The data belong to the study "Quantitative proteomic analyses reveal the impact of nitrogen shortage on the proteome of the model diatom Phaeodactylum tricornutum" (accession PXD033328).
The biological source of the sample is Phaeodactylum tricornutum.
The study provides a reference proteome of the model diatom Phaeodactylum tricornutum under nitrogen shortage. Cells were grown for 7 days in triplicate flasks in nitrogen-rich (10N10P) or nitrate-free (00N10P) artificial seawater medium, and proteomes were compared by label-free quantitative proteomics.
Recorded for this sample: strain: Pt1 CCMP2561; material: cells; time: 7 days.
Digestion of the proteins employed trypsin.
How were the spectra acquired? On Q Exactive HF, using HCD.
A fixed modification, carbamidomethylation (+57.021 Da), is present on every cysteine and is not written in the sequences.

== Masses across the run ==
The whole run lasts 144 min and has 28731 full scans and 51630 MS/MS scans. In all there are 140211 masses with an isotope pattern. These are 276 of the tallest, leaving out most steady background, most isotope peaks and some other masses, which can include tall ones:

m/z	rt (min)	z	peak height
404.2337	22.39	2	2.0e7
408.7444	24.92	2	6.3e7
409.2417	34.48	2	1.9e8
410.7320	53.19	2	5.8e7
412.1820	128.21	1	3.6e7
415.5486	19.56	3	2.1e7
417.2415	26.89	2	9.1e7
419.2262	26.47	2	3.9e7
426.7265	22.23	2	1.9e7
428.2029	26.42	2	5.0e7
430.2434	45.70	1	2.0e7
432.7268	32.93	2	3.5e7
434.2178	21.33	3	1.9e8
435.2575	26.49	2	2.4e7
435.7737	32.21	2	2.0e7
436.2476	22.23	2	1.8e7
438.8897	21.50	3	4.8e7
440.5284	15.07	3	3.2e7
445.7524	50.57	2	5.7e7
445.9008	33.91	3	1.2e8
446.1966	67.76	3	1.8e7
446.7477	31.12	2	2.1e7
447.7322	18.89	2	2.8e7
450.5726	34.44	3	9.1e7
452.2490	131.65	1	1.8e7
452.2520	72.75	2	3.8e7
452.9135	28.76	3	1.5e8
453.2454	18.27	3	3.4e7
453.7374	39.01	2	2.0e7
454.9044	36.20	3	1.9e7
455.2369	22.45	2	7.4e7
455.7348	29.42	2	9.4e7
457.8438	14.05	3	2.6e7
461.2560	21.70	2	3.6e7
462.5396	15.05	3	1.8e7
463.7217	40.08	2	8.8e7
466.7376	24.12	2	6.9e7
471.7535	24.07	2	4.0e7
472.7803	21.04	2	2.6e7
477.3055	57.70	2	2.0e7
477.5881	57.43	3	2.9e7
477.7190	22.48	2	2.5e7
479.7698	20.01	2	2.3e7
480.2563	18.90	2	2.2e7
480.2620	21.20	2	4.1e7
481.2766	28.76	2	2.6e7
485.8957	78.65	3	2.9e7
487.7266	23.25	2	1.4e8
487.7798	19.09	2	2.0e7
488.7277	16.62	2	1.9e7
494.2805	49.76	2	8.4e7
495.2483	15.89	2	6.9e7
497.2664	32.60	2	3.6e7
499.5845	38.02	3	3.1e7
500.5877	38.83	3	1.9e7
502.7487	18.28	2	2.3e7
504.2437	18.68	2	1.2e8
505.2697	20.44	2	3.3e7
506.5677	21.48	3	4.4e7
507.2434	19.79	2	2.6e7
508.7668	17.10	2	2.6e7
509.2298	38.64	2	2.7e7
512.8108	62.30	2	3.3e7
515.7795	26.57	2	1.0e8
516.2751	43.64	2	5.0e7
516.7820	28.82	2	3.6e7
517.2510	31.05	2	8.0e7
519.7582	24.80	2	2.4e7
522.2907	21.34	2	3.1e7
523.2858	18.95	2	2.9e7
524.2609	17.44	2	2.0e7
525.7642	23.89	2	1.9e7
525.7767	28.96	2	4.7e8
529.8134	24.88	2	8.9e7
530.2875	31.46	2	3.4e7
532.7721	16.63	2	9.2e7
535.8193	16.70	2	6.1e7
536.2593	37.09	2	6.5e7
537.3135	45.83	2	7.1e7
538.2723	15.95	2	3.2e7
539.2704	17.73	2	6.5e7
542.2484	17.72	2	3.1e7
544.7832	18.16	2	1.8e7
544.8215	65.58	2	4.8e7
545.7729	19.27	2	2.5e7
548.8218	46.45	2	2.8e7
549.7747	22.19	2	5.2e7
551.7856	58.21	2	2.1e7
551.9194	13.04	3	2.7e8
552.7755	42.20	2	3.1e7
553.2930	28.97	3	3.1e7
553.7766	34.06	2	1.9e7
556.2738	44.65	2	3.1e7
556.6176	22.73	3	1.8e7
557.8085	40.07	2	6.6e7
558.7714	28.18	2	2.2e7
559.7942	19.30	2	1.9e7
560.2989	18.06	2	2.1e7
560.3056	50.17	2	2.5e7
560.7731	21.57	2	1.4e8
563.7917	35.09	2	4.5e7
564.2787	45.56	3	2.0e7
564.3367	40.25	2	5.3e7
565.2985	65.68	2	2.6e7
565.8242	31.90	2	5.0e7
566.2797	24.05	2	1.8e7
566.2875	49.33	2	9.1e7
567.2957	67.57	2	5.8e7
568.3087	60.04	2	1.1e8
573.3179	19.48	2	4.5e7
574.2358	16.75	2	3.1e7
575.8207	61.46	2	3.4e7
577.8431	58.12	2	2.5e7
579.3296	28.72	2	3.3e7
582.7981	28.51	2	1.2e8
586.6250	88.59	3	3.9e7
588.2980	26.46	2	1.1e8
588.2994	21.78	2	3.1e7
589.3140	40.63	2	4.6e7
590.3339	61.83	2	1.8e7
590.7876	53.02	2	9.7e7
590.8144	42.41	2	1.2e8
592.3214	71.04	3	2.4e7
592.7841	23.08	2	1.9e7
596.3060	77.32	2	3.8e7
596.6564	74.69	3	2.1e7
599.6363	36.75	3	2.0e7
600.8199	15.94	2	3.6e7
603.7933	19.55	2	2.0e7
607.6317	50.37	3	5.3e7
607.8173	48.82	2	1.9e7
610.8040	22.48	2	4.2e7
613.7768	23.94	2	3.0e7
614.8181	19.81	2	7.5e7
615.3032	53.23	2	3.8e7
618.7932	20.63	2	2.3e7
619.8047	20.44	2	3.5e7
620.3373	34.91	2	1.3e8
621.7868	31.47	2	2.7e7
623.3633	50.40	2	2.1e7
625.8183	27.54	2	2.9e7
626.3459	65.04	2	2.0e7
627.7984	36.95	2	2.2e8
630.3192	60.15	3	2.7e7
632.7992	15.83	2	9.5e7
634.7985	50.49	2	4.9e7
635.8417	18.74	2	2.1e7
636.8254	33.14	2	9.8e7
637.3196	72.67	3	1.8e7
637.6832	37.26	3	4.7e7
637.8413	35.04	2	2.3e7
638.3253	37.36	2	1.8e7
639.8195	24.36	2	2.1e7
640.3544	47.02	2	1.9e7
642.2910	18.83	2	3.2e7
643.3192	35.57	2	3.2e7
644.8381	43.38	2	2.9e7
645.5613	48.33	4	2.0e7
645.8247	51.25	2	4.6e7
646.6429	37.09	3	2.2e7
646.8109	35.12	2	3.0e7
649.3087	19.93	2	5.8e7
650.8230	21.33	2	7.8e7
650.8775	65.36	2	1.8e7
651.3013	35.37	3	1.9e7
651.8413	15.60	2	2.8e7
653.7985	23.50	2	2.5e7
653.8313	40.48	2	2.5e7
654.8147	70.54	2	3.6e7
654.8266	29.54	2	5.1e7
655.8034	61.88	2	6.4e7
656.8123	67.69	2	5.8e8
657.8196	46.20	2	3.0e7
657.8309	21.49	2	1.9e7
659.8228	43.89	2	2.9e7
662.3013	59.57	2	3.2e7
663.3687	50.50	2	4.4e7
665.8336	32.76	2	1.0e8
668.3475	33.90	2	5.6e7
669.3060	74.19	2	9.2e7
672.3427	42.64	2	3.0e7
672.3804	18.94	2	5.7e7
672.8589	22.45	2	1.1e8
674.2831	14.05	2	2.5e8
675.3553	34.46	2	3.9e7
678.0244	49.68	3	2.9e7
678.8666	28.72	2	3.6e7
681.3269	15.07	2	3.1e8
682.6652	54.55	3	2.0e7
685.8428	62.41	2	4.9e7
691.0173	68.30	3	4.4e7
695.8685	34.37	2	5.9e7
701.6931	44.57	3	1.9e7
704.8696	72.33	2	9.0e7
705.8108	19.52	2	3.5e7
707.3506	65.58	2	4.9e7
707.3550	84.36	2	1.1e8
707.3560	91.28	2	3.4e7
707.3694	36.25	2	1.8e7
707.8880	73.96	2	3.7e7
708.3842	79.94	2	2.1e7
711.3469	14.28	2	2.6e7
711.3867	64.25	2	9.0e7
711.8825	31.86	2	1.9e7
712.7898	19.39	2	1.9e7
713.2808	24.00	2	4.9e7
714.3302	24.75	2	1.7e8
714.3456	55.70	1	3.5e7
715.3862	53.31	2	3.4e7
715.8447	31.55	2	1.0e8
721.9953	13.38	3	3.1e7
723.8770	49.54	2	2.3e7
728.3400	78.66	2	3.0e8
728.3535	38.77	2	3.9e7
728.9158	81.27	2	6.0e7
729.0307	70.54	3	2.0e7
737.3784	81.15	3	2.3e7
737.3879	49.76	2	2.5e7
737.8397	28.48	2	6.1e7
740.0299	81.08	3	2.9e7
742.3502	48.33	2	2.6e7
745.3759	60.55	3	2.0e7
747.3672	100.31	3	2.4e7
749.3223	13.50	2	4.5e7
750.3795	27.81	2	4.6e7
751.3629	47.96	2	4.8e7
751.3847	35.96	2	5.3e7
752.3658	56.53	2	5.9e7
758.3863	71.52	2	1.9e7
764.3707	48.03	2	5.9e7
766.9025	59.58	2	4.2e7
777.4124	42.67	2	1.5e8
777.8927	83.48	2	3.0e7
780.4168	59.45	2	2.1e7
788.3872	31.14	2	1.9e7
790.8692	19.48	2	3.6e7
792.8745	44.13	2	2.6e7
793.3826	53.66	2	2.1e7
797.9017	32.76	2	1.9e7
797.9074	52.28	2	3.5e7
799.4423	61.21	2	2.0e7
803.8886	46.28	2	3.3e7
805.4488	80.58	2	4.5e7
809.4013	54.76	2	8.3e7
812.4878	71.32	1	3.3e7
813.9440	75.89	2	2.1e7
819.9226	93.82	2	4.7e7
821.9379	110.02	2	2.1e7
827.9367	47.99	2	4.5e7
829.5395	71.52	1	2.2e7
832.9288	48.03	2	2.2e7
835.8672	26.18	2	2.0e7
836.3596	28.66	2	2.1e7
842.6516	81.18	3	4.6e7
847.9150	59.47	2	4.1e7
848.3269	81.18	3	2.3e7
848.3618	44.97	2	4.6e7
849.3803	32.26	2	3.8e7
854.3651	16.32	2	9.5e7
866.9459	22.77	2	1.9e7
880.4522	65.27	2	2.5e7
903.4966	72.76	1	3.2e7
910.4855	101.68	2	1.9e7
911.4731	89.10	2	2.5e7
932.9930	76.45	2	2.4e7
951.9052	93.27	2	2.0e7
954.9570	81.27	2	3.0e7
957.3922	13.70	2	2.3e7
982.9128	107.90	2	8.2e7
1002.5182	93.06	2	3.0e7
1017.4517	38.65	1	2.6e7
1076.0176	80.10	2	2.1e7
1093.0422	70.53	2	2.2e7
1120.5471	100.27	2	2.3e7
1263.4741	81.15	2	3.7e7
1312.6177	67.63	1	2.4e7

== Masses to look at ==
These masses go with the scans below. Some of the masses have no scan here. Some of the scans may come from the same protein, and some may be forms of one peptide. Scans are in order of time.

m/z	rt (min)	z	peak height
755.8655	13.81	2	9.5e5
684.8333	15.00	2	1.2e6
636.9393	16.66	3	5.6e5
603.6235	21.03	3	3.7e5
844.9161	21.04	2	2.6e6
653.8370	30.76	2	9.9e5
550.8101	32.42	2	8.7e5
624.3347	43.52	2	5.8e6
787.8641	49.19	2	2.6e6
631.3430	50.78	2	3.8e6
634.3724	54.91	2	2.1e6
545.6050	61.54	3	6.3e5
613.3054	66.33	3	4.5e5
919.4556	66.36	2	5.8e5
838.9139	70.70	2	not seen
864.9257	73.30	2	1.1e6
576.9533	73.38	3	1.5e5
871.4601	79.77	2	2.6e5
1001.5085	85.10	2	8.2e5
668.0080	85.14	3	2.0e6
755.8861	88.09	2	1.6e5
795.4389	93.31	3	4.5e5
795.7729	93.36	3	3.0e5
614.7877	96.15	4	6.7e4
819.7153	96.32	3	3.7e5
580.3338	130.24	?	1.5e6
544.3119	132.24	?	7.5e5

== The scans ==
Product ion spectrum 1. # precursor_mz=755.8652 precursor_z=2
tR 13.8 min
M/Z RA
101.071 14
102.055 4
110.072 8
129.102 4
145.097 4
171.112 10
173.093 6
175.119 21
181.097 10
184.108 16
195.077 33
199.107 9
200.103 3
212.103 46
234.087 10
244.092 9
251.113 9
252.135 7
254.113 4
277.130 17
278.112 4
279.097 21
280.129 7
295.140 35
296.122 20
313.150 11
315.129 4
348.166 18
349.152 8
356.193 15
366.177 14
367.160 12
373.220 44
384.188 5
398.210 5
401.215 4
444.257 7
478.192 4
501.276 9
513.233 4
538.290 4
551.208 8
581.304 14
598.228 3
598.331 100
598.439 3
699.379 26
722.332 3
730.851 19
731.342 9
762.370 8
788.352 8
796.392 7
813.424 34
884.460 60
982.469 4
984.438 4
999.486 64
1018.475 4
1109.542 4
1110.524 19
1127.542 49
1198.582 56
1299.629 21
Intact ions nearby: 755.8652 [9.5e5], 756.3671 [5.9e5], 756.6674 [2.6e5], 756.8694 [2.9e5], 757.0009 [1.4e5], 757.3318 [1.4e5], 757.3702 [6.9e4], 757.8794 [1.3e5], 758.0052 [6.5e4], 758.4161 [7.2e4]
Proposed sequence: NPTAQDANTPGAPTR
Match confidence: high, 99%
Source protein: Uncharacterized protein (PHATRDRAFT_48485, B7G7B1)
Annotation: y6 (598.331) | y10 (999.486) | y9 (884.460) | y12 (1198.582) | y11 (1127.542) | b2 (212.103) | y3 (373.220) | b3-18 (295.140) | y8 (813.424) | b2-17 (195.077) | y7 (699.379) | y13 (1299.629) | y1 (175.119) | b3-17 (296.122) | y11-17 (1110.524) | a2 (184.108) | y3-17 (356.193) | imm. Q (101.071) | b4-18 (366.177) | y6-17 (581.304) | b4-17 (367.160) | b3 (313.150) | internal PT-18 (181.097) | internal PT-28 (171.112) | internal QD (244.092) | y5 (501.276) | internal PT (199.107) | y8-17 (796.392) | y4 (444.257) | internal TA (173.093) | y8-18^2 (398.210) | b4 (384.188) | y11-18 (1109.542) | internal TA-28 (145.097) | internal PTAQD (513.233) | internal AQD (315.129) | internal AQ (200.103)

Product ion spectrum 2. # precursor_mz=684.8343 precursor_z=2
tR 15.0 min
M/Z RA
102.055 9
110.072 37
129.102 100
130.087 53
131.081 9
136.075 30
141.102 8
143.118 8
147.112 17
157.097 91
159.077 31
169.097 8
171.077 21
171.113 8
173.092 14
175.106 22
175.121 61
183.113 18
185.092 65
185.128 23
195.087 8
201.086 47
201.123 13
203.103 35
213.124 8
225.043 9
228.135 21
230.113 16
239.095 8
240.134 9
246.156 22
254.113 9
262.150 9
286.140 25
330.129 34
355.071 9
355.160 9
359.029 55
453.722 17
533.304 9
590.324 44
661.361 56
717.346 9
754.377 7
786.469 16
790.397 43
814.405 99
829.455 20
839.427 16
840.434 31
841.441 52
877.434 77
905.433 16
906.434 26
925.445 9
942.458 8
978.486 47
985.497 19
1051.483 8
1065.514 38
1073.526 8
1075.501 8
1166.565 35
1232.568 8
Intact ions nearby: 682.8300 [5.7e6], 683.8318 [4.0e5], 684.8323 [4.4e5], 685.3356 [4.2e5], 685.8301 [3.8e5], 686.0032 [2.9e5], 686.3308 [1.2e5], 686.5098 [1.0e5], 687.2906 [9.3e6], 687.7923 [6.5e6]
Proposed sequence: TTTSTSEAGSLASR
Match confidence: high, 99%
Source protein: Uncharacterized protein (PHATRDRAFT_48485, B7G7B1)
Annotation: y9 (877.434) | b2-18 (185.092) | y1 (175.121) | y7 (661.361) | y10 (978.486) | y6 (590.324) | y8 (790.397) | y11 (1065.514) | y12 (1166.565) | b2 (203.103) | b3-18 (286.140) | a2 (175.106) | imm. E (102.055) | y2 (262.150) | y5 (533.304)

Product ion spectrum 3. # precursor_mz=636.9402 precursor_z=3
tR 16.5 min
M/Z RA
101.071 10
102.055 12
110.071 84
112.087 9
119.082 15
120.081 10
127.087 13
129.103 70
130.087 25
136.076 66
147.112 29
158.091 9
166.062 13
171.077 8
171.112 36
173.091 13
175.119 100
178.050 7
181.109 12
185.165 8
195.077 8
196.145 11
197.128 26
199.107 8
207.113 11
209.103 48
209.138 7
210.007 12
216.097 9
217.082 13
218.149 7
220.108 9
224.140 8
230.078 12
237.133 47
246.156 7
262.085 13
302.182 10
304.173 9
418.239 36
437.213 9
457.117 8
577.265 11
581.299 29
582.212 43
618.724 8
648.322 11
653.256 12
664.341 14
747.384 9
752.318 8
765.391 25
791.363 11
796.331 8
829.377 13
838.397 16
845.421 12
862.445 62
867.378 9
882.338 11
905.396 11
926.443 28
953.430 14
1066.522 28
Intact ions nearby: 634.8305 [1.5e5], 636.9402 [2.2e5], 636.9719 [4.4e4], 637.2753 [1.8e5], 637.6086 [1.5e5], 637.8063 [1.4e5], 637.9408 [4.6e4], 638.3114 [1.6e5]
Proposed sequence: VHDDDANDTPTM[+15.9949]YGSVR
Match confidence: high, 99%
Source protein: Uncharacterized protein (PHATRDRAFT_48485, B7G7B1)
Annotation: y1 (175.119) | imm. H (110.071) | imm. Y (136.076) | b2 (237.133) | b5 (582.212) | y4 (418.239) | y5 (581.299) | y8 (926.443) | y7-64 (765.391) | y6-64 (664.341) | y7 (829.377) | b6 (653.256) | b8 (882.338) | y1-17 (158.091) | imm. R-17 (112.087) | a2 (209.138)

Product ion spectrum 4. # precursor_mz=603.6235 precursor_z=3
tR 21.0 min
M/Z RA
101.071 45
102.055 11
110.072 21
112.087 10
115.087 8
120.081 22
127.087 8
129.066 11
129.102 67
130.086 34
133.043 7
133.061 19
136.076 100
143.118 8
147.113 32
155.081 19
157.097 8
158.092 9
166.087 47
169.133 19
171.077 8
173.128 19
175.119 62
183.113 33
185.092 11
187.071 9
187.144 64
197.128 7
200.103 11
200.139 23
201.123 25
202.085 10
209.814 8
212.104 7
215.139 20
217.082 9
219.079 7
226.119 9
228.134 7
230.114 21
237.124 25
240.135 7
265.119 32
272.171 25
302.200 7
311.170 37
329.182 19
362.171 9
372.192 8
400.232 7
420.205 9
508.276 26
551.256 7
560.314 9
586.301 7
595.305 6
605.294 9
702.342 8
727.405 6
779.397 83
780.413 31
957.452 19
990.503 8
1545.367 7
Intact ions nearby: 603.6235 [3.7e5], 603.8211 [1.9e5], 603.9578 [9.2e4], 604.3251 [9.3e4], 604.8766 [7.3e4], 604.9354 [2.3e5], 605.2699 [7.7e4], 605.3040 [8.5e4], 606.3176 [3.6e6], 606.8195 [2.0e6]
Proposed sequence: QAAAGELSNGAHDDLSPR
Match confidence: fairly high, 90%
Source protein: Uncharacterized protein (PHATRDRAFT_48485, B7G7B1)
Annotation: y1 (175.119) | a1 (101.071) | y2 (272.171) | imm. H (110.072) | b2 (200.103) | imm. E (102.055) | imm. R-17 (112.087) | y1-17 (158.092) | y7^2 (420.205) | y6 (702.342) | y4-17^2 (228.134)

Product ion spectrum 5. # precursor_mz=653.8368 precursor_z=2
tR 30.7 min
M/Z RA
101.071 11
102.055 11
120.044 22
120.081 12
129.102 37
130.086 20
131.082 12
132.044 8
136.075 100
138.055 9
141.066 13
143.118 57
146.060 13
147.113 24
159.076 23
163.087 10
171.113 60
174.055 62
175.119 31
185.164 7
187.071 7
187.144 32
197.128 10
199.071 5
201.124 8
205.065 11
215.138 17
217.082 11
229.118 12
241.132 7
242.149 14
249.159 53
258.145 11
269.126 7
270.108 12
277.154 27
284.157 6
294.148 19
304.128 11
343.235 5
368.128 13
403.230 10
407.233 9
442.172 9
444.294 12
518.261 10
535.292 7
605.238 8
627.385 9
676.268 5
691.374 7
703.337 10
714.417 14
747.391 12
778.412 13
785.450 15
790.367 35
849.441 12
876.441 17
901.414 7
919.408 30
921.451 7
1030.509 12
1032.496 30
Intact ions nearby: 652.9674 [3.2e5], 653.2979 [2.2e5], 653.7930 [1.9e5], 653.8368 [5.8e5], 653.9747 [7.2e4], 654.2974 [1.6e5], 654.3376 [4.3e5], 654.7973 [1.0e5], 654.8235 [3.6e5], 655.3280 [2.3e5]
Proposed sequence: GLASEASGVQLM[+15.9949]K
Match confidence: high, 99%
Source protein: fructose-bisphosphate aldolase (Fba4, B7FRC1)
Annotation: b2 (171.113) | a2 (143.118) | y1-18 (129.102) | y1 (147.113) | y1-17 (130.086) | y2 (294.148) | y8-64 (785.450) | b3 (242.149) | y7-64 (714.417) | y7 (778.412) | y8 (849.441) | imm. Q (101.071) | imm. E (102.055) | y4-17 (518.261) | y3 (407.233) | y6-64 (627.385) | y6 (691.374) | y4 (535.292) | y3-64 (343.235)

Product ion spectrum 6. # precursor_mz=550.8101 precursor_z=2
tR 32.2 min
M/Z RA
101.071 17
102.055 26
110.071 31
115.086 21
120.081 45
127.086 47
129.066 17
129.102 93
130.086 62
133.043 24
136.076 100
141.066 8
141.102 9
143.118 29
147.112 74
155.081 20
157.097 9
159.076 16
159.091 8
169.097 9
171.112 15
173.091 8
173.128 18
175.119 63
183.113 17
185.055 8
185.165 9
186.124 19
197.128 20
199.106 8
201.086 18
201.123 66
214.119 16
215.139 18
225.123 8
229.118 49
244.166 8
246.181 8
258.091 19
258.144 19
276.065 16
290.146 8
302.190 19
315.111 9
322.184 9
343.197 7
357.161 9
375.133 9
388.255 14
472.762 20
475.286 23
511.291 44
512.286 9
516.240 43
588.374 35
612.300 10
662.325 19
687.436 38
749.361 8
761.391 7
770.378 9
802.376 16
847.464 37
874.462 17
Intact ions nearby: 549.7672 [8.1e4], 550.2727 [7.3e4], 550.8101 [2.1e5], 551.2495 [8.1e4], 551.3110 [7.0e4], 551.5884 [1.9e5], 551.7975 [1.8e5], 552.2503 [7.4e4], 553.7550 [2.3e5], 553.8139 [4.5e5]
Proposed sequence: VGPCVITQVK
Match confidence: high, 99%
Source protein: Large ribosomal subunit protein uL3c (rpl3, A0T0H8)
Annotation: a2 (129.102) | y1 (147.112) | y1-17 (130.086) | y6 (687.436) | y7 (847.464) | y5 (588.374) | imm. C(cam) (133.043) | y4 (475.286) | y8^2 (472.762) | imm. Q (101.071) | internal GPC (315.111) | b2 (157.097) | y2 (246.181) | internal ITQ (343.197)

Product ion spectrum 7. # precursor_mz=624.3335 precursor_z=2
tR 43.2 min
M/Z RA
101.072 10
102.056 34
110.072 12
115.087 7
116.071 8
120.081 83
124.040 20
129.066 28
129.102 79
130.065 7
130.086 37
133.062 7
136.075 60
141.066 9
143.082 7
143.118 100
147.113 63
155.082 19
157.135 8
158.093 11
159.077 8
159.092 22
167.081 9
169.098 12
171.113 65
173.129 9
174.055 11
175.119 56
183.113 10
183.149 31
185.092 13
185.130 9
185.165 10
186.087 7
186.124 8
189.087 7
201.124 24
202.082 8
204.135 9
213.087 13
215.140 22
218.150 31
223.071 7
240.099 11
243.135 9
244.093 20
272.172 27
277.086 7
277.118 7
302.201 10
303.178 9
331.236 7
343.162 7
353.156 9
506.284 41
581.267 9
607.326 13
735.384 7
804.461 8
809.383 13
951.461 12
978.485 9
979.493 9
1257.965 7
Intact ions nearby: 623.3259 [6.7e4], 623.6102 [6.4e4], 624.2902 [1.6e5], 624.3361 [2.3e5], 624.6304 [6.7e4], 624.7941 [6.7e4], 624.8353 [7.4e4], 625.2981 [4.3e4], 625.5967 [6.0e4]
Proposed sequence: AVVDQQFELAK
Match confidence: high, 98%
Source protein: a variant or close relative of fructose-bisphosphate aldolase (Fba4, B7FRC1)
Annotation: a2 (143.118) | imm. F (120.081) | y1-18 (129.102) | b2 (171.113) | y1 (147.113) | y1-17 (130.086) | imm. E (102.056) | y2 (218.150) | y2-17 (201.124) | imm. Q (101.072) | y8+i (979.493) | y8 (978.485) | y3 (331.236) | internal VDQ (343.162)

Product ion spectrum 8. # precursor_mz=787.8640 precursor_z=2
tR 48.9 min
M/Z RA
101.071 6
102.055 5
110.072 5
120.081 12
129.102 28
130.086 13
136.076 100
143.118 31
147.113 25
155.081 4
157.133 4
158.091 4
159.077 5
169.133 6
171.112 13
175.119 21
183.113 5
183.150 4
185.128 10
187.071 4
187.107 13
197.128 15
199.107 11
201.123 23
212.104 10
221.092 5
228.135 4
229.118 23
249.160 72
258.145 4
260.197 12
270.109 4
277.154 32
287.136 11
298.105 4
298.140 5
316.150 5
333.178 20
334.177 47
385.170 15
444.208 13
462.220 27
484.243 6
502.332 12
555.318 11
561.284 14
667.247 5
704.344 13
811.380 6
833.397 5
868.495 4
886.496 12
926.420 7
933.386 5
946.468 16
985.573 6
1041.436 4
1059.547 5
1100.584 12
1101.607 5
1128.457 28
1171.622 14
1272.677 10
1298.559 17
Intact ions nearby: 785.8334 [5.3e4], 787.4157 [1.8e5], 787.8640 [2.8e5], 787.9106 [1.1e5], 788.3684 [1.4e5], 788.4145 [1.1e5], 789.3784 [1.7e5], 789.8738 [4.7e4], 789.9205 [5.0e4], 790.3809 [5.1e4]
Proposed sequence: LYGISDDSYVEGEK
Match confidence: high, 99%
Source protein: fructose-bisphosphate aldolase (Fba4, B7FRC1)
Annotation: imm. Y (136.076) | a2 (249.160) | b3 (334.177) | b2 (277.154) | internal GI-28 (143.118) | y1-18 (129.102) | y10 (1128.457) | y4 (462.220) | y1 (147.113) | internal IS (201.123) | internal VE (229.118) | y3 (333.178) | y12 (1298.559) | y5 (561.284) | internal GI (171.112) | y4-18 (444.208) | y1-17 (130.086) | y8 (926.420) | y7 (811.380) | internal YG (221.092) | imm. E (102.055) | internal IS-18 (183.113) | y3-17 (316.150) | internal EG-28 (159.077) | internal EG (187.071) | y2-18 (258.145) | y9 (1041.436)

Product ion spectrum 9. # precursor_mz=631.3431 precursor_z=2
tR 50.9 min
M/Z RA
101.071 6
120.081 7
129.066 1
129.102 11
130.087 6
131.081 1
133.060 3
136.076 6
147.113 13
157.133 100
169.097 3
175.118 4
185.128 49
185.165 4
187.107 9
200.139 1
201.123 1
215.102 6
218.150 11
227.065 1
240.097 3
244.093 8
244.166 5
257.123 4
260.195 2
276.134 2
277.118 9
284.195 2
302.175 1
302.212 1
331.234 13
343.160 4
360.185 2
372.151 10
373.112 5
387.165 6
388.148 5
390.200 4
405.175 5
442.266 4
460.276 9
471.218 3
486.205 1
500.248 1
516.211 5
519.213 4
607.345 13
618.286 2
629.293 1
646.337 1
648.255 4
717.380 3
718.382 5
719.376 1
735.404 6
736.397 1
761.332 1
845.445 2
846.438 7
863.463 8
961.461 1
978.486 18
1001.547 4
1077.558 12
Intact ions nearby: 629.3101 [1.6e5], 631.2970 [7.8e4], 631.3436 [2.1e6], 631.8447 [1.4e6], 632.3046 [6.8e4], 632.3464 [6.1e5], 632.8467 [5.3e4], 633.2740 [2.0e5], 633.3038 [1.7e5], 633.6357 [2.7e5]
Proposed sequence: AIVDQQFELAK
Match confidence: high, 99%
Source protein: fructose-bisphosphate aldolase (Fba4, B7FRC1)
Annotation: a2 (157.133) | b2 (185.128) | y8 (978.486) | y1 (147.113) | y5 (607.345) | y3 (331.234) | y9 (1077.558) | y2 (218.150) | y1-18 (129.102) | internal DQQ (372.151) | y4 (460.276) | internal FE (277.118) | internal VD-28 (187.107) | internal DQ (244.093) | y7 (863.463) | y7-17 (846.438) | imm. F (120.081) | y6 (735.404) | y1-17 (130.087) | imm. Q (101.071) | internal VD (215.102) | internal QFE-18 (387.165) | internal QFE (405.175) | y6-17 (718.382) | internal FEL (390.200) | y4-18 (442.266) | internal VDQ (343.160) | internal QQ (257.123) | internal VDQQ (471.218) | y7-18 (845.445) | b3 (284.195) | internal QF (276.134) | y2-17 (201.123) | y8-17 (961.461) | y2-18 (200.139)

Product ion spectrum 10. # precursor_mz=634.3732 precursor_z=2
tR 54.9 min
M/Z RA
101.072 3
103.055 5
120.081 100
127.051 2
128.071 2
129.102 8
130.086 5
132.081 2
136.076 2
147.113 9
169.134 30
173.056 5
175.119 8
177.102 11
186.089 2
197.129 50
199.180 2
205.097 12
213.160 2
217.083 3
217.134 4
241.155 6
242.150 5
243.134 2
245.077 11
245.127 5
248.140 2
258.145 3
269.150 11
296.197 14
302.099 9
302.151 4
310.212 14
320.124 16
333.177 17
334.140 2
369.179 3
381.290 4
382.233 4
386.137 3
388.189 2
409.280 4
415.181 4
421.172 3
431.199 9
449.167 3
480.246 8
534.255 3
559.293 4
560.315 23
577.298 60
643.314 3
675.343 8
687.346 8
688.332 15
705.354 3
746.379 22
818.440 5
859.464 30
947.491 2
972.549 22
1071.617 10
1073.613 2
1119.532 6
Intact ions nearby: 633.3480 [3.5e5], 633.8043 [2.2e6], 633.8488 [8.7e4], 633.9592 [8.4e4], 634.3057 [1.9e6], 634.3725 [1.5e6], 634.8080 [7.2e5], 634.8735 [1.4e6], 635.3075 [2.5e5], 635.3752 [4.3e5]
Proposed sequence: VPVIIADSGQLR
Match confidence: high, 99%
Source protein: Peptidyl-prolyl cis-trans isomerase (PHATRDRAFT_18274, B7FSV6)
Annotation: b2 (197.129) | y8 (859.464) | a2 (169.134) | y5 (560.315) | y9 (972.549) | y7 (746.379) | internal PVI (310.212) | b3 (296.197) | y10 (1071.617) | y6 (675.343) | y1 (175.119) | b4 (409.280) | imm. Q (101.072)
Probably co-isolated: FGDELQPFGEK (2+), giving y1 (147.113) | b2 (205.097) | b3 (320.124) | y3 (333.177) | b4 (449.167) | y4 (480.246) | y5 (577.298) | y6 (705.354) | y7 (818.440) | y10 (1119.532)

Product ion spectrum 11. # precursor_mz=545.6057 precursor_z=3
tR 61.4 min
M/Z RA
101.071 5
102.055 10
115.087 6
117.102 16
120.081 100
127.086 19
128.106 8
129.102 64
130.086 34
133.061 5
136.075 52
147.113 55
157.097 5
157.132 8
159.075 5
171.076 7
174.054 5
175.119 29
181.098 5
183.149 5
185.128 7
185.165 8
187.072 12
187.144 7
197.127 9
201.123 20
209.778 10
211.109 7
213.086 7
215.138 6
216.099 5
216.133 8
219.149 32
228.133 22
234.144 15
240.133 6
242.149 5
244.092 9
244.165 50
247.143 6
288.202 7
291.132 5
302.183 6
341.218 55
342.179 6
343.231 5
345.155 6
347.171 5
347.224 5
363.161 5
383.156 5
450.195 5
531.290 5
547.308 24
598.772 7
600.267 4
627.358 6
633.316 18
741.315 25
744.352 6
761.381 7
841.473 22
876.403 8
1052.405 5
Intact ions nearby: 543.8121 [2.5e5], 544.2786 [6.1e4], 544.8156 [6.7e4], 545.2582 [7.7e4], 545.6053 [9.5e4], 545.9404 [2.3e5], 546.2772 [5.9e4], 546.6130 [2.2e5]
Proposed sequence: ADGFIAALDQSGGSTPK
Match confidence: fairly high, 90%
Source protein: fructose-bisphosphate aldolase (Fba4, B7FRC1)
Annotation: imm. F (120.081) | y1-18 (129.102) | y1 (147.113) | y2 (244.165) | y1-17 (130.086) | y7 (633.316) | b2 (187.072) | b3 (244.092) | y9 (876.403) | y8 (761.381) | y8-17 (744.352) | imm. Q (101.071) | a2 (159.075) | a3 (216.099)

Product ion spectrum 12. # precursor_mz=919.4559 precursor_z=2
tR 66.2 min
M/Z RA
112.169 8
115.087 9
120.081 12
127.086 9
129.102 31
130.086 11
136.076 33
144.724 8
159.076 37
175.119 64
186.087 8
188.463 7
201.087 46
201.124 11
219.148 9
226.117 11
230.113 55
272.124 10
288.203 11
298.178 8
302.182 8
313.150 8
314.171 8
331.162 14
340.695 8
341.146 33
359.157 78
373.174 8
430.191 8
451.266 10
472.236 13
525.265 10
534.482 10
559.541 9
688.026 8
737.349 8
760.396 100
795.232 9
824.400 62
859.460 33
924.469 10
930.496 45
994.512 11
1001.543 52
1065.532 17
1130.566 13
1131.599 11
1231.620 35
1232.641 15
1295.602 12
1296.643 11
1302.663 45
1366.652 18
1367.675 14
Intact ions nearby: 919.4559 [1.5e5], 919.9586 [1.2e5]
Proposed sequence: SAAEIATEAAVPM[+15.9949]EYLR
Match confidence: high, 99%
Source protein: Cytochrome b-c1 complex subunit Rieske, mitochondrial (PTTT1_LOCUS38781, A0A8J9TBG7)
Annotation: y6-64 (760.396) | b4 (359.157) | y1 (175.119) | y6 (824.400) | b3 (230.113) | y9-64 (1001.543) | y12-64 (1302.663) | b2 (159.076) | b4-18 (341.146) | imm. Y (136.076) | y12 (1366.652) | y9 (1065.532) | a4 (331.162) | b5 (472.236) | y8 (994.512) | y2 (288.203) | b6-18 (525.265) | internal AAE (272.124) | y3 (451.266) | internal ATEA (373.174) | internal AEI (314.171)

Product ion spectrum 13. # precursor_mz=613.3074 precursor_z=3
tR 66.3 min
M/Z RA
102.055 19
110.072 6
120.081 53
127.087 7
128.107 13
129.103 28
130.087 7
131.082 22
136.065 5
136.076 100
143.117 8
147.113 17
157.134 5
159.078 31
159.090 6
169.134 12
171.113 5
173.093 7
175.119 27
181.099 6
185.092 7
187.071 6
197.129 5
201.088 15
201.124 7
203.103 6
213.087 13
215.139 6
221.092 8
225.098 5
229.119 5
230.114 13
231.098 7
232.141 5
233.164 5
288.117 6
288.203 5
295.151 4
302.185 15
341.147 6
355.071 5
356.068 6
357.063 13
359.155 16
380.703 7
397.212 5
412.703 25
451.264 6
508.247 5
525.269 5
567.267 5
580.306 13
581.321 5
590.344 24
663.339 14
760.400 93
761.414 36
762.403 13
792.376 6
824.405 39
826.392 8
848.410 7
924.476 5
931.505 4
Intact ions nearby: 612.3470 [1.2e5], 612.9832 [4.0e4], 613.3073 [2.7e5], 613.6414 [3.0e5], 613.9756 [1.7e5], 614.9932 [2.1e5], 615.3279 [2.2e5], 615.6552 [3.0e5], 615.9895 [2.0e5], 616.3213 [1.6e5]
Same neutral mass as scan 12, at another charge and at about the same time. Recurring here: that scan's b2, b3, b4, y1, y2, y3 and y6.
Proposed sequence: SAAEIATEAAVPM[+15.9949]EYLR
Match confidence: high, 99%
Source protein: Cytochrome b-c1 complex subunit Rieske, mitochondrial (PTTT1_LOCUS38781, A0A8J9TBG7)
Annotation: imm. Y (136.076) | y6-64 (760.400) | y6 (824.405) | b2 (159.078) | y1 (175.119) | y6^2 (412.703) | a2 (131.082) | imm. E (102.055) | b4 (359.155) | y4 (580.306) | b3 (230.114) | b9-18 (826.392) | y6-64^2 (380.703) | y3 (451.264) | b4-18 (341.147) | y2 (288.203) | b6-18 (525.269)

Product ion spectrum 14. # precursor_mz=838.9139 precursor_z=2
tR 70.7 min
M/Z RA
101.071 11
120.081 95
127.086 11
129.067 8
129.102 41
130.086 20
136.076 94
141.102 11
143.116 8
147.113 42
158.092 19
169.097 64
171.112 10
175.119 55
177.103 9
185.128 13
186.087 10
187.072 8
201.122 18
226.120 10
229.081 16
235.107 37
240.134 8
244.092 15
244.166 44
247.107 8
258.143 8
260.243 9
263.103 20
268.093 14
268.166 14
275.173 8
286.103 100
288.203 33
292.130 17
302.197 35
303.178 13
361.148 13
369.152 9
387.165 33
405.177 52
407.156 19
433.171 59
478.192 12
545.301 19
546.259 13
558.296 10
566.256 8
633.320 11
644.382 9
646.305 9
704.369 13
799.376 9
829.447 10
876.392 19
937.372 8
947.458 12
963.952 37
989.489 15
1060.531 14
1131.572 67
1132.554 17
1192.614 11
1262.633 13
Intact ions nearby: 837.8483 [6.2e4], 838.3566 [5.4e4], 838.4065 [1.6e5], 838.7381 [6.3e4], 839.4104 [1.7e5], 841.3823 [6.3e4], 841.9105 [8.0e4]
Relative to scan 11, the neutral mass is about 42.02 Da heavier. The peaks in common include that scan's y1, y2 and y7. Shifted by that mass: that scan's b3 to 286.103.
Proposed sequence: [+42.0106]-ADGFIAALDQSGGSTPK
Match confidence: fairly high, 85%
Alternative assignments: none of these, very low, 15%
Source protein: fructose-bisphosphate aldolase (Fba4, B7FRC1)
Annotation: b3 (286.103) | imm. F (120.081) | y12 (1131.572) | b4 (433.171) | a4 (405.177) | y2 (244.166) | y1 (147.113) | y1-18 (129.102) | y1-17 (130.086) | b2 (229.081) | y10 (989.489) | y11 (1060.531) | b3-18 (268.093) | b5 (546.259) | y7 (633.320) | imm. Q (101.071)

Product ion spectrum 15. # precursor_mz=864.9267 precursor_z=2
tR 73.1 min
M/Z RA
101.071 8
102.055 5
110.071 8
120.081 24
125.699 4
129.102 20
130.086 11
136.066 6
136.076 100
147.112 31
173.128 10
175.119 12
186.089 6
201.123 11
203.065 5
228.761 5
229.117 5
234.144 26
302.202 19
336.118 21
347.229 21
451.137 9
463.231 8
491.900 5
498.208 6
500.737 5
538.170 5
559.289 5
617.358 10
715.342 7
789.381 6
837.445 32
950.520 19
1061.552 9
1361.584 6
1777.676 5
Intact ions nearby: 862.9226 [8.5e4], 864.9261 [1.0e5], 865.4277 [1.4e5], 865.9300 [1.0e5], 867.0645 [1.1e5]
Proposed sequence: DGYDSIQIGYGNVLSK
Match confidence: high, 99%
Source protein: Large ribosomal subunit protein uL3c (rpl3, A0T0H8)
Annotation: imm. Y (136.076) | y8 (837.445) | y1 (147.112) | y2 (234.144) | b3 (336.118) | y3 (347.229) | y1-18 (129.102) | y9 (950.520) | internal SI (201.123) | y1-17 (130.086) | y6 (617.358) | internal SI-28 (173.128) | y10-17 (1061.552) | imm. Q (101.071) | internal DS (203.065) | b5 (538.170)

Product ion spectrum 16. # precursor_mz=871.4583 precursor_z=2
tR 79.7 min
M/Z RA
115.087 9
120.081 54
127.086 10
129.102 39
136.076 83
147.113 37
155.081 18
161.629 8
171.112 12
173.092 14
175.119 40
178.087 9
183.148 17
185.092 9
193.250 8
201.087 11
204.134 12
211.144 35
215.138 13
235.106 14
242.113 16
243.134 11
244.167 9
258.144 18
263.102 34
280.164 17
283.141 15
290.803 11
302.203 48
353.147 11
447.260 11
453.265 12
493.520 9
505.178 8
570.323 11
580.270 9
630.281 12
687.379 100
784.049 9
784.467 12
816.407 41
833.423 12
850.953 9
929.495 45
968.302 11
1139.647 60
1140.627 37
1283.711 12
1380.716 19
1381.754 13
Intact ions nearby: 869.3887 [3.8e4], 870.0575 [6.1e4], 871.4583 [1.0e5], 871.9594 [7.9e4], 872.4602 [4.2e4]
Proposed sequence: FDVPGSPLLEPSAASVR
Match confidence: fairly high, 90%
Source protein: gamma-glutamylcyclotransferase (PTTT1_LOCUS30292, A0A8J9X4U9)
Annotation: y7 (687.379) | y11 (1139.647) | imm. F (120.081) | y9 (929.495) | y8 (816.407) | y1 (175.119) | b2 (263.102) | internal ASV (258.144) | internal PGS (242.113) | a2 (235.106) | y13 (1283.711) | y11^2 (570.323)

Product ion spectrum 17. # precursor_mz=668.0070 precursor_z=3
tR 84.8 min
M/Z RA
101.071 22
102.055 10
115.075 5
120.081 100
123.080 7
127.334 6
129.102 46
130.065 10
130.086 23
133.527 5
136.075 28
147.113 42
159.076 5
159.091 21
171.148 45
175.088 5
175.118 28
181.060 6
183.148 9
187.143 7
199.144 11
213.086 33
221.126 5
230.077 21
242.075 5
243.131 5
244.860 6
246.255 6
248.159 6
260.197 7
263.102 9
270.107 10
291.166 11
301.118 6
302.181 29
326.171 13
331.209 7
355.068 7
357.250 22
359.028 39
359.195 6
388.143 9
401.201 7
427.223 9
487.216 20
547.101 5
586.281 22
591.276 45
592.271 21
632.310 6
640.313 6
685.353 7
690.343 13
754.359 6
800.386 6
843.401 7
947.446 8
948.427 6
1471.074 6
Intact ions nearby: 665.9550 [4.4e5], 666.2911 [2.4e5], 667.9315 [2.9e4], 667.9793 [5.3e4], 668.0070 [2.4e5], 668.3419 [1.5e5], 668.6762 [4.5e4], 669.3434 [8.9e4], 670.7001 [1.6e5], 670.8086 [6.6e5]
Proposed sequence: VVSGQDVVSAIEQVGNESGK
Match confidence: fairly high, 90%
Source protein: Peptidyl-prolyl cis-trans isomerase (PHATRDRAFT_18274, B7FSV6)
Annotation: y1-18 (129.102) | y6 (591.276) | a2 (171.148) | y1 (147.113) | y1-17 (130.086) | imm. Q (101.071) | b6 (586.281) | y7 (690.343) | y3 (291.166) | b2 (199.144) | imm. E (102.055) | internal SGQD (388.143) | y9 (947.446) | internal DVVS (401.201) | b7 (685.353) | y8-18 (800.386)

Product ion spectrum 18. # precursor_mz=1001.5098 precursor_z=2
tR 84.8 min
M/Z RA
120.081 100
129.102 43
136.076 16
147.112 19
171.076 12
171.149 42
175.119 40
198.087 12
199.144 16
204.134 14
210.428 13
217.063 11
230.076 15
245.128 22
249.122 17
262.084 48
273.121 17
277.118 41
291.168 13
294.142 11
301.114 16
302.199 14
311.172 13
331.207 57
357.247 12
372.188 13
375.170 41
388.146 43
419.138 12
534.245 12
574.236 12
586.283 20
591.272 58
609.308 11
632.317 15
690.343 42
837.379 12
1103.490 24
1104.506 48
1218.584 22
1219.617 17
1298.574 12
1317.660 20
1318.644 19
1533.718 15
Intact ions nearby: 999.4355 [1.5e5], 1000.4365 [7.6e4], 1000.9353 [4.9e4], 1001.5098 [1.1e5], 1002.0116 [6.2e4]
The same neutral mass as scan 17, at another charge and at about the same time. Shared peaks include that scan's b2, b6, y1, y3, y6 and y7.
Proposed sequence: VVSGQDVVSAIEQVGNESGK
Match confidence: high, 99%
Source protein: Peptidyl-prolyl cis-trans isomerase (PHATRDRAFT_18274, B7FSV6)
Annotation: y6 (591.272) | y1-18 (129.102) | internal SGQD (388.146) | a2 (171.149) | y7 (690.343) | y12 (1218.584) | b6 (586.283) | y13 (1317.660) | y1 (147.112) | internal SGQ (273.121) | internal GQD (301.114) | b2 (199.144) | y2 (204.134) | internal VSGQ (372.188) | y3 (291.168) | y5 (534.245)

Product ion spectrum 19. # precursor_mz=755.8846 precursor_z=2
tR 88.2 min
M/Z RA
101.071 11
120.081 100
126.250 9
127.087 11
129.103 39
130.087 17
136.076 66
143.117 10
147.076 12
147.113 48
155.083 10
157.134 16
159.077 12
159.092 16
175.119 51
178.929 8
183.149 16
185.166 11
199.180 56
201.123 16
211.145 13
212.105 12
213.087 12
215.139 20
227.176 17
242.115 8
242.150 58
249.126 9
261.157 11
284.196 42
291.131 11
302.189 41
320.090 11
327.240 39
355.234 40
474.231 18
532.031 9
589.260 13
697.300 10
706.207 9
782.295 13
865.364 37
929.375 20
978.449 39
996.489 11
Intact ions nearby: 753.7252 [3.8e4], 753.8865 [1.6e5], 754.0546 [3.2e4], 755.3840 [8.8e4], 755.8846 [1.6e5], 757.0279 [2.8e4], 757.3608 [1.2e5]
Proposed sequence: ILGAILFEDTM[+15.9949]DR selected as M+1
Match confidence: high, 99%
Source protein: fructose-bisphosphate aldolase (Fba4, B7FRC1)
Annotation: imm. F (120.081) | internal LGA (242.150) | a2 (199.180) | y1 (175.119) | b3 (284.196) | b4 (355.234) | a4 (327.240) | y8-64 (978.449) | y7-64 (865.364) | y7 (929.375) | y4-64 (474.231) | b2 (227.176) | y5-64 (589.260) | y6 (782.295)

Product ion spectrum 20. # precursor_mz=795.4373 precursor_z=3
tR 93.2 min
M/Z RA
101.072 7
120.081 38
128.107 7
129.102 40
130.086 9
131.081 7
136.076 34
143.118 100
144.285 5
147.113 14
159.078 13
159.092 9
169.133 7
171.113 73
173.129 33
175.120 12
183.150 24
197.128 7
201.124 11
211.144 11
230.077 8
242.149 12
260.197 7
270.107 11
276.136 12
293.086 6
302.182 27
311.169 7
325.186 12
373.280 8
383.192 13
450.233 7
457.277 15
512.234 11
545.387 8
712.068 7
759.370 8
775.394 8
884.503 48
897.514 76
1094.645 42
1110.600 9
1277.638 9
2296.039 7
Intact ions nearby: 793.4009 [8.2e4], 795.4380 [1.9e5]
Proposed sequence: GLASEASGVQLM[+15.9949]KPIPGLDELLK selected as M+2
Match confidence: fairly high, 90%
Source protein: fructose-bisphosphate aldolase (Fba4, B7FRC1)
Annotation: a2 (143.118) | b2 (171.113) | y8 (884.503) | y10 (1094.645) | y1-18 (129.102) | y1 (147.113) | internal PGLD (383.192) | b3 (242.149) | internal PGLDE (512.234) | y1-17 (130.086) | y3 (373.280) | imm. Q (101.072) | y2 (260.197) | b4-18 (311.169)

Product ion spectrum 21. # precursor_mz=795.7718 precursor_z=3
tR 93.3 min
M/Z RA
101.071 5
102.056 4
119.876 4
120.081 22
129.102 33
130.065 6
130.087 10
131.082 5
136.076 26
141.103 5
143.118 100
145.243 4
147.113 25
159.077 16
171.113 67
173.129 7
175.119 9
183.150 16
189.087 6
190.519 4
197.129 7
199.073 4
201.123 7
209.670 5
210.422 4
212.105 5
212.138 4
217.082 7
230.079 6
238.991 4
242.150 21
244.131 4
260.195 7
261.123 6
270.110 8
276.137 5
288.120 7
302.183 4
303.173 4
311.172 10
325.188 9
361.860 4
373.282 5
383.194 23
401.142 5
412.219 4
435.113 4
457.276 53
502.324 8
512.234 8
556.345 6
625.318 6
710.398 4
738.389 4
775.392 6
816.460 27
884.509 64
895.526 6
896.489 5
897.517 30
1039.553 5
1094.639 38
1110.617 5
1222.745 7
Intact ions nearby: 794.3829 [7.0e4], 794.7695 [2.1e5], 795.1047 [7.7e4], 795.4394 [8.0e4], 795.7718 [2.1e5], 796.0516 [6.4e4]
Proposed sequence: GLASEASGVQLM[+15.9949]KPIPGLDELLK selected as M+3
Match confidence: fairly high, 90%
Source protein: fructose-bisphosphate aldolase (Fba4, B7FRC1)
Annotation: a2 (143.118) | b2 (171.113) | y8 (884.509) | y10 (1094.639) | y1-18 (129.102) | y1 (147.113) | internal PGLD (383.194) | b3 (242.150) | internal AS (159.077) | y1-17 (130.087) | b4-18 (311.172) | y4 (502.324) | internal ASE-18 (270.110) | internal PGLDE (512.234) | internal ASE (288.120) | y2 (260.195) | y11 (1222.745) | internal SE (217.082) | internal SE-28 (189.087) | internal PGLDEL (625.318) | internal M[+15.9949]K (276.137) | y3 (373.282) | imm. Q (101.071) | internal AS-28 (131.082) | internal SE-18 (199.073) | internal SGV (244.131) | imm. E (102.056)

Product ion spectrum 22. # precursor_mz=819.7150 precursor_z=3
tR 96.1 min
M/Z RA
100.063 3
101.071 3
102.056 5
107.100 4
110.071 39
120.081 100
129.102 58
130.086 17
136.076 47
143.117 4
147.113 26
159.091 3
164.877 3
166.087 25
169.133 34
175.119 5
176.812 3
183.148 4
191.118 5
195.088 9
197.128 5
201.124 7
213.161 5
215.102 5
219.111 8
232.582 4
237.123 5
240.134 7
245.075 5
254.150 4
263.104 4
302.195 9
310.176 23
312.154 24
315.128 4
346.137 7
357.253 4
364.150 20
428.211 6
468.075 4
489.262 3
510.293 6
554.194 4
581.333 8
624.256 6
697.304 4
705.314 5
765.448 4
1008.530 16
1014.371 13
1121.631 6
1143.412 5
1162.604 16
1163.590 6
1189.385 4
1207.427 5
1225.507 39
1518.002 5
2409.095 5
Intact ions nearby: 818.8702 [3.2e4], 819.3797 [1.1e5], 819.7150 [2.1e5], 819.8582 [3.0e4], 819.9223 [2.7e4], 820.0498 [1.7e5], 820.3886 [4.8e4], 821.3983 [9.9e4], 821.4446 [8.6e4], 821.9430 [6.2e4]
Proposed sequence: HGM[+15.9949]TEDEFDEKLDQAIASIYK selected as M+1
Match confidence: fairly high, 90%
Source protein: fructose-bisphosphate aldolase (Fba4, B7FRC1)
Annotation: imm. F (120.081) | y1-18 (129.102) | imm. Y (136.076) | imm. H (110.071) | y1 (147.113) | y2 (310.176) | y1-17 (130.086) | y9 (1008.530) | b2 (195.088) | y5 (581.333) | internal SI (201.124) | internal LDQA (428.211) | y10 (1121.631) | y4 (510.293) | internal ED (245.075) | imm. E (102.056) | b10 (1207.427) | y7 (765.448) | internal FD (263.104) | internal DQA (315.128) | b5-18 (554.194) | imm. Q (101.071)

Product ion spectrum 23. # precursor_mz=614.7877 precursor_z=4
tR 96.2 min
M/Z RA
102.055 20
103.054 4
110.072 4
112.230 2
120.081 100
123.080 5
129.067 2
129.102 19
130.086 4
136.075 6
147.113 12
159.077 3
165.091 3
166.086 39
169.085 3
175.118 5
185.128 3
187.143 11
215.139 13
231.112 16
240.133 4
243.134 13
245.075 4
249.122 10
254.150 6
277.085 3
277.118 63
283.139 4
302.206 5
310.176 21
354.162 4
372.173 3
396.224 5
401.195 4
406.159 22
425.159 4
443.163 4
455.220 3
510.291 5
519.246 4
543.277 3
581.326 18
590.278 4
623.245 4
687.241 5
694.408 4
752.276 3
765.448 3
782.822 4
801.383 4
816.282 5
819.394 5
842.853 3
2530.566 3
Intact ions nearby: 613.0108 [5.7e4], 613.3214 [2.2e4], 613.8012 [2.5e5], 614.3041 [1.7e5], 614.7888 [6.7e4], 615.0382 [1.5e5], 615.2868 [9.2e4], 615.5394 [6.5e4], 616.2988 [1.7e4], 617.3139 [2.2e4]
Proposed sequence: HGM[+15.9949]TEDEFDEKLDQAIASIYK
Match confidence: fairly high, 90%
Source protein: fructose-bisphosphate aldolase (Fba4, B7FRC1)
Annotation: imm. F (120.081) | y2 (310.176) | imm. E (102.055) | y1-18 (129.102) | y5 (581.326) | y1 (147.113) | imm. Y (136.075) | b7 (816.282) | b6 (687.241) | y4 (510.291) | b4 (443.163) | b4-18 (425.159) | imm. H (110.072) | y1-17 (130.086) | y6 (694.408) | y7 (765.448)

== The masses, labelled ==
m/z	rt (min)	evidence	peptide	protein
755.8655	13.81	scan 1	NPTAQDANTPGAPTR	Uncharacterized protein (B7G7B1)
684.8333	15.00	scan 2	TTTSTSEAGSLASR	Uncharacterized protein (B7G7B1)
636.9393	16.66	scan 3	VHDDDANDTPTM[+15.9949]YGSVR	Uncharacterized protein (B7G7B1)
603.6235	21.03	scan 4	QAAAGELSNGAHDDLSPR	Uncharacterized protein (B7G7B1)
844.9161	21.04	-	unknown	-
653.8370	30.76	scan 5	GLASEASGVQLM[+15.9949]K	Fba4
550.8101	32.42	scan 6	VGPCVITQVK	rpl3
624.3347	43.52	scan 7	AVVDQQFELAK	a variant or close relative of Fba4
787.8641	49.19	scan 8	LYGISDDSYVEGEK	Fba4
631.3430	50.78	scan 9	AIVDQQFELAK	Fba4
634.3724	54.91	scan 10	VPVIIADSGQLR	Peptidyl-prolyl cis-trans isomerase (B7FSV6)
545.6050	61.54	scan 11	ADGFIAALDQSGGSTPK	Fba4
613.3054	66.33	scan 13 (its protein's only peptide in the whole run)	SAAEIATEAAVPM[+15.9949]EYLR	Cytochrome b-c1 complex subunit Rieske, mitochondrial (A0A8J9TBG7) (rests on one peptide)
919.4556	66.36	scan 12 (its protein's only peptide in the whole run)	SAAEIATEAAVPM[+15.9949]EYLR	Cytochrome b-c1 complex subunit Rieske, mitochondrial (A0A8J9TBG7) (rests on one peptide)
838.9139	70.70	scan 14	[+42.0106]-ADGFIAALDQSGGSTPK	Fba4
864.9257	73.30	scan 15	DGYDSIQIGYGNVLSK	rpl3
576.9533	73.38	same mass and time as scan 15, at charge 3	DGYDSIQIGYGNVLSK	rpl3
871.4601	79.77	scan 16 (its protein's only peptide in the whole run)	FDVPGSPLLEPSAASVR	gamma-glutamylcyclotransferase (A0A8J9X4U9) (rests on one peptide)
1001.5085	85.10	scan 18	VVSGQDVVSAIEQVGNESGK	Peptidyl-prolyl cis-trans isomerase (B7FSV6)
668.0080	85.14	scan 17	VVSGQDVVSAIEQVGNESGK	Peptidyl-prolyl cis-trans isomerase (B7FSV6)
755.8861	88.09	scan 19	ILGAILFEDTM[+15.9949]DR selected as M+1	Fba4
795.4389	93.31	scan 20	GLASEASGVQLM[+15.9949]KPIPGLDELLK selected as M+2	Fba4
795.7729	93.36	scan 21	GLASEASGVQLM[+15.9949]KPIPGLDELLK selected as M+3	Fba4
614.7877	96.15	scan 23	HGM[+15.9949]TEDEFDEKLDQAIASIYK	Fba4
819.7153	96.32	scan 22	HGM[+15.9949]TEDEFDEKLDQAIASIYK selected as M+1	Fba4
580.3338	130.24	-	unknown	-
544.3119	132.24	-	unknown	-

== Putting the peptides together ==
- Scans 1, 2, 3 and 4: 4 peptides of Uncharacterized protein (PHATRDRAFT_48485, B7G7B1). These scans cover residues 77-90, 301-333 and 571-587 of its 687 residues.
- Scans 5, 7, 8, 9, 11, 14, 19, 20, 21, 22 and 23: 8 peptides of fructose-bisphosphate aldolase (Fba4, B7FRC1) or of its close relatives.
- Scans 6 and 15: 2 peptides of Large ribosomal subunit protein uL3c (rpl3, A0T0H8). These scans cover residues 30-39 and 44-59 of its 207 residues.
- Scans 10, 17 and 18: 2 peptides of Peptidyl-prolyl cis-trans isomerase (PHATRDRAFT_18274, B7FSV6). These scans cover residues 140-159 and 162-173 of its 173 residues.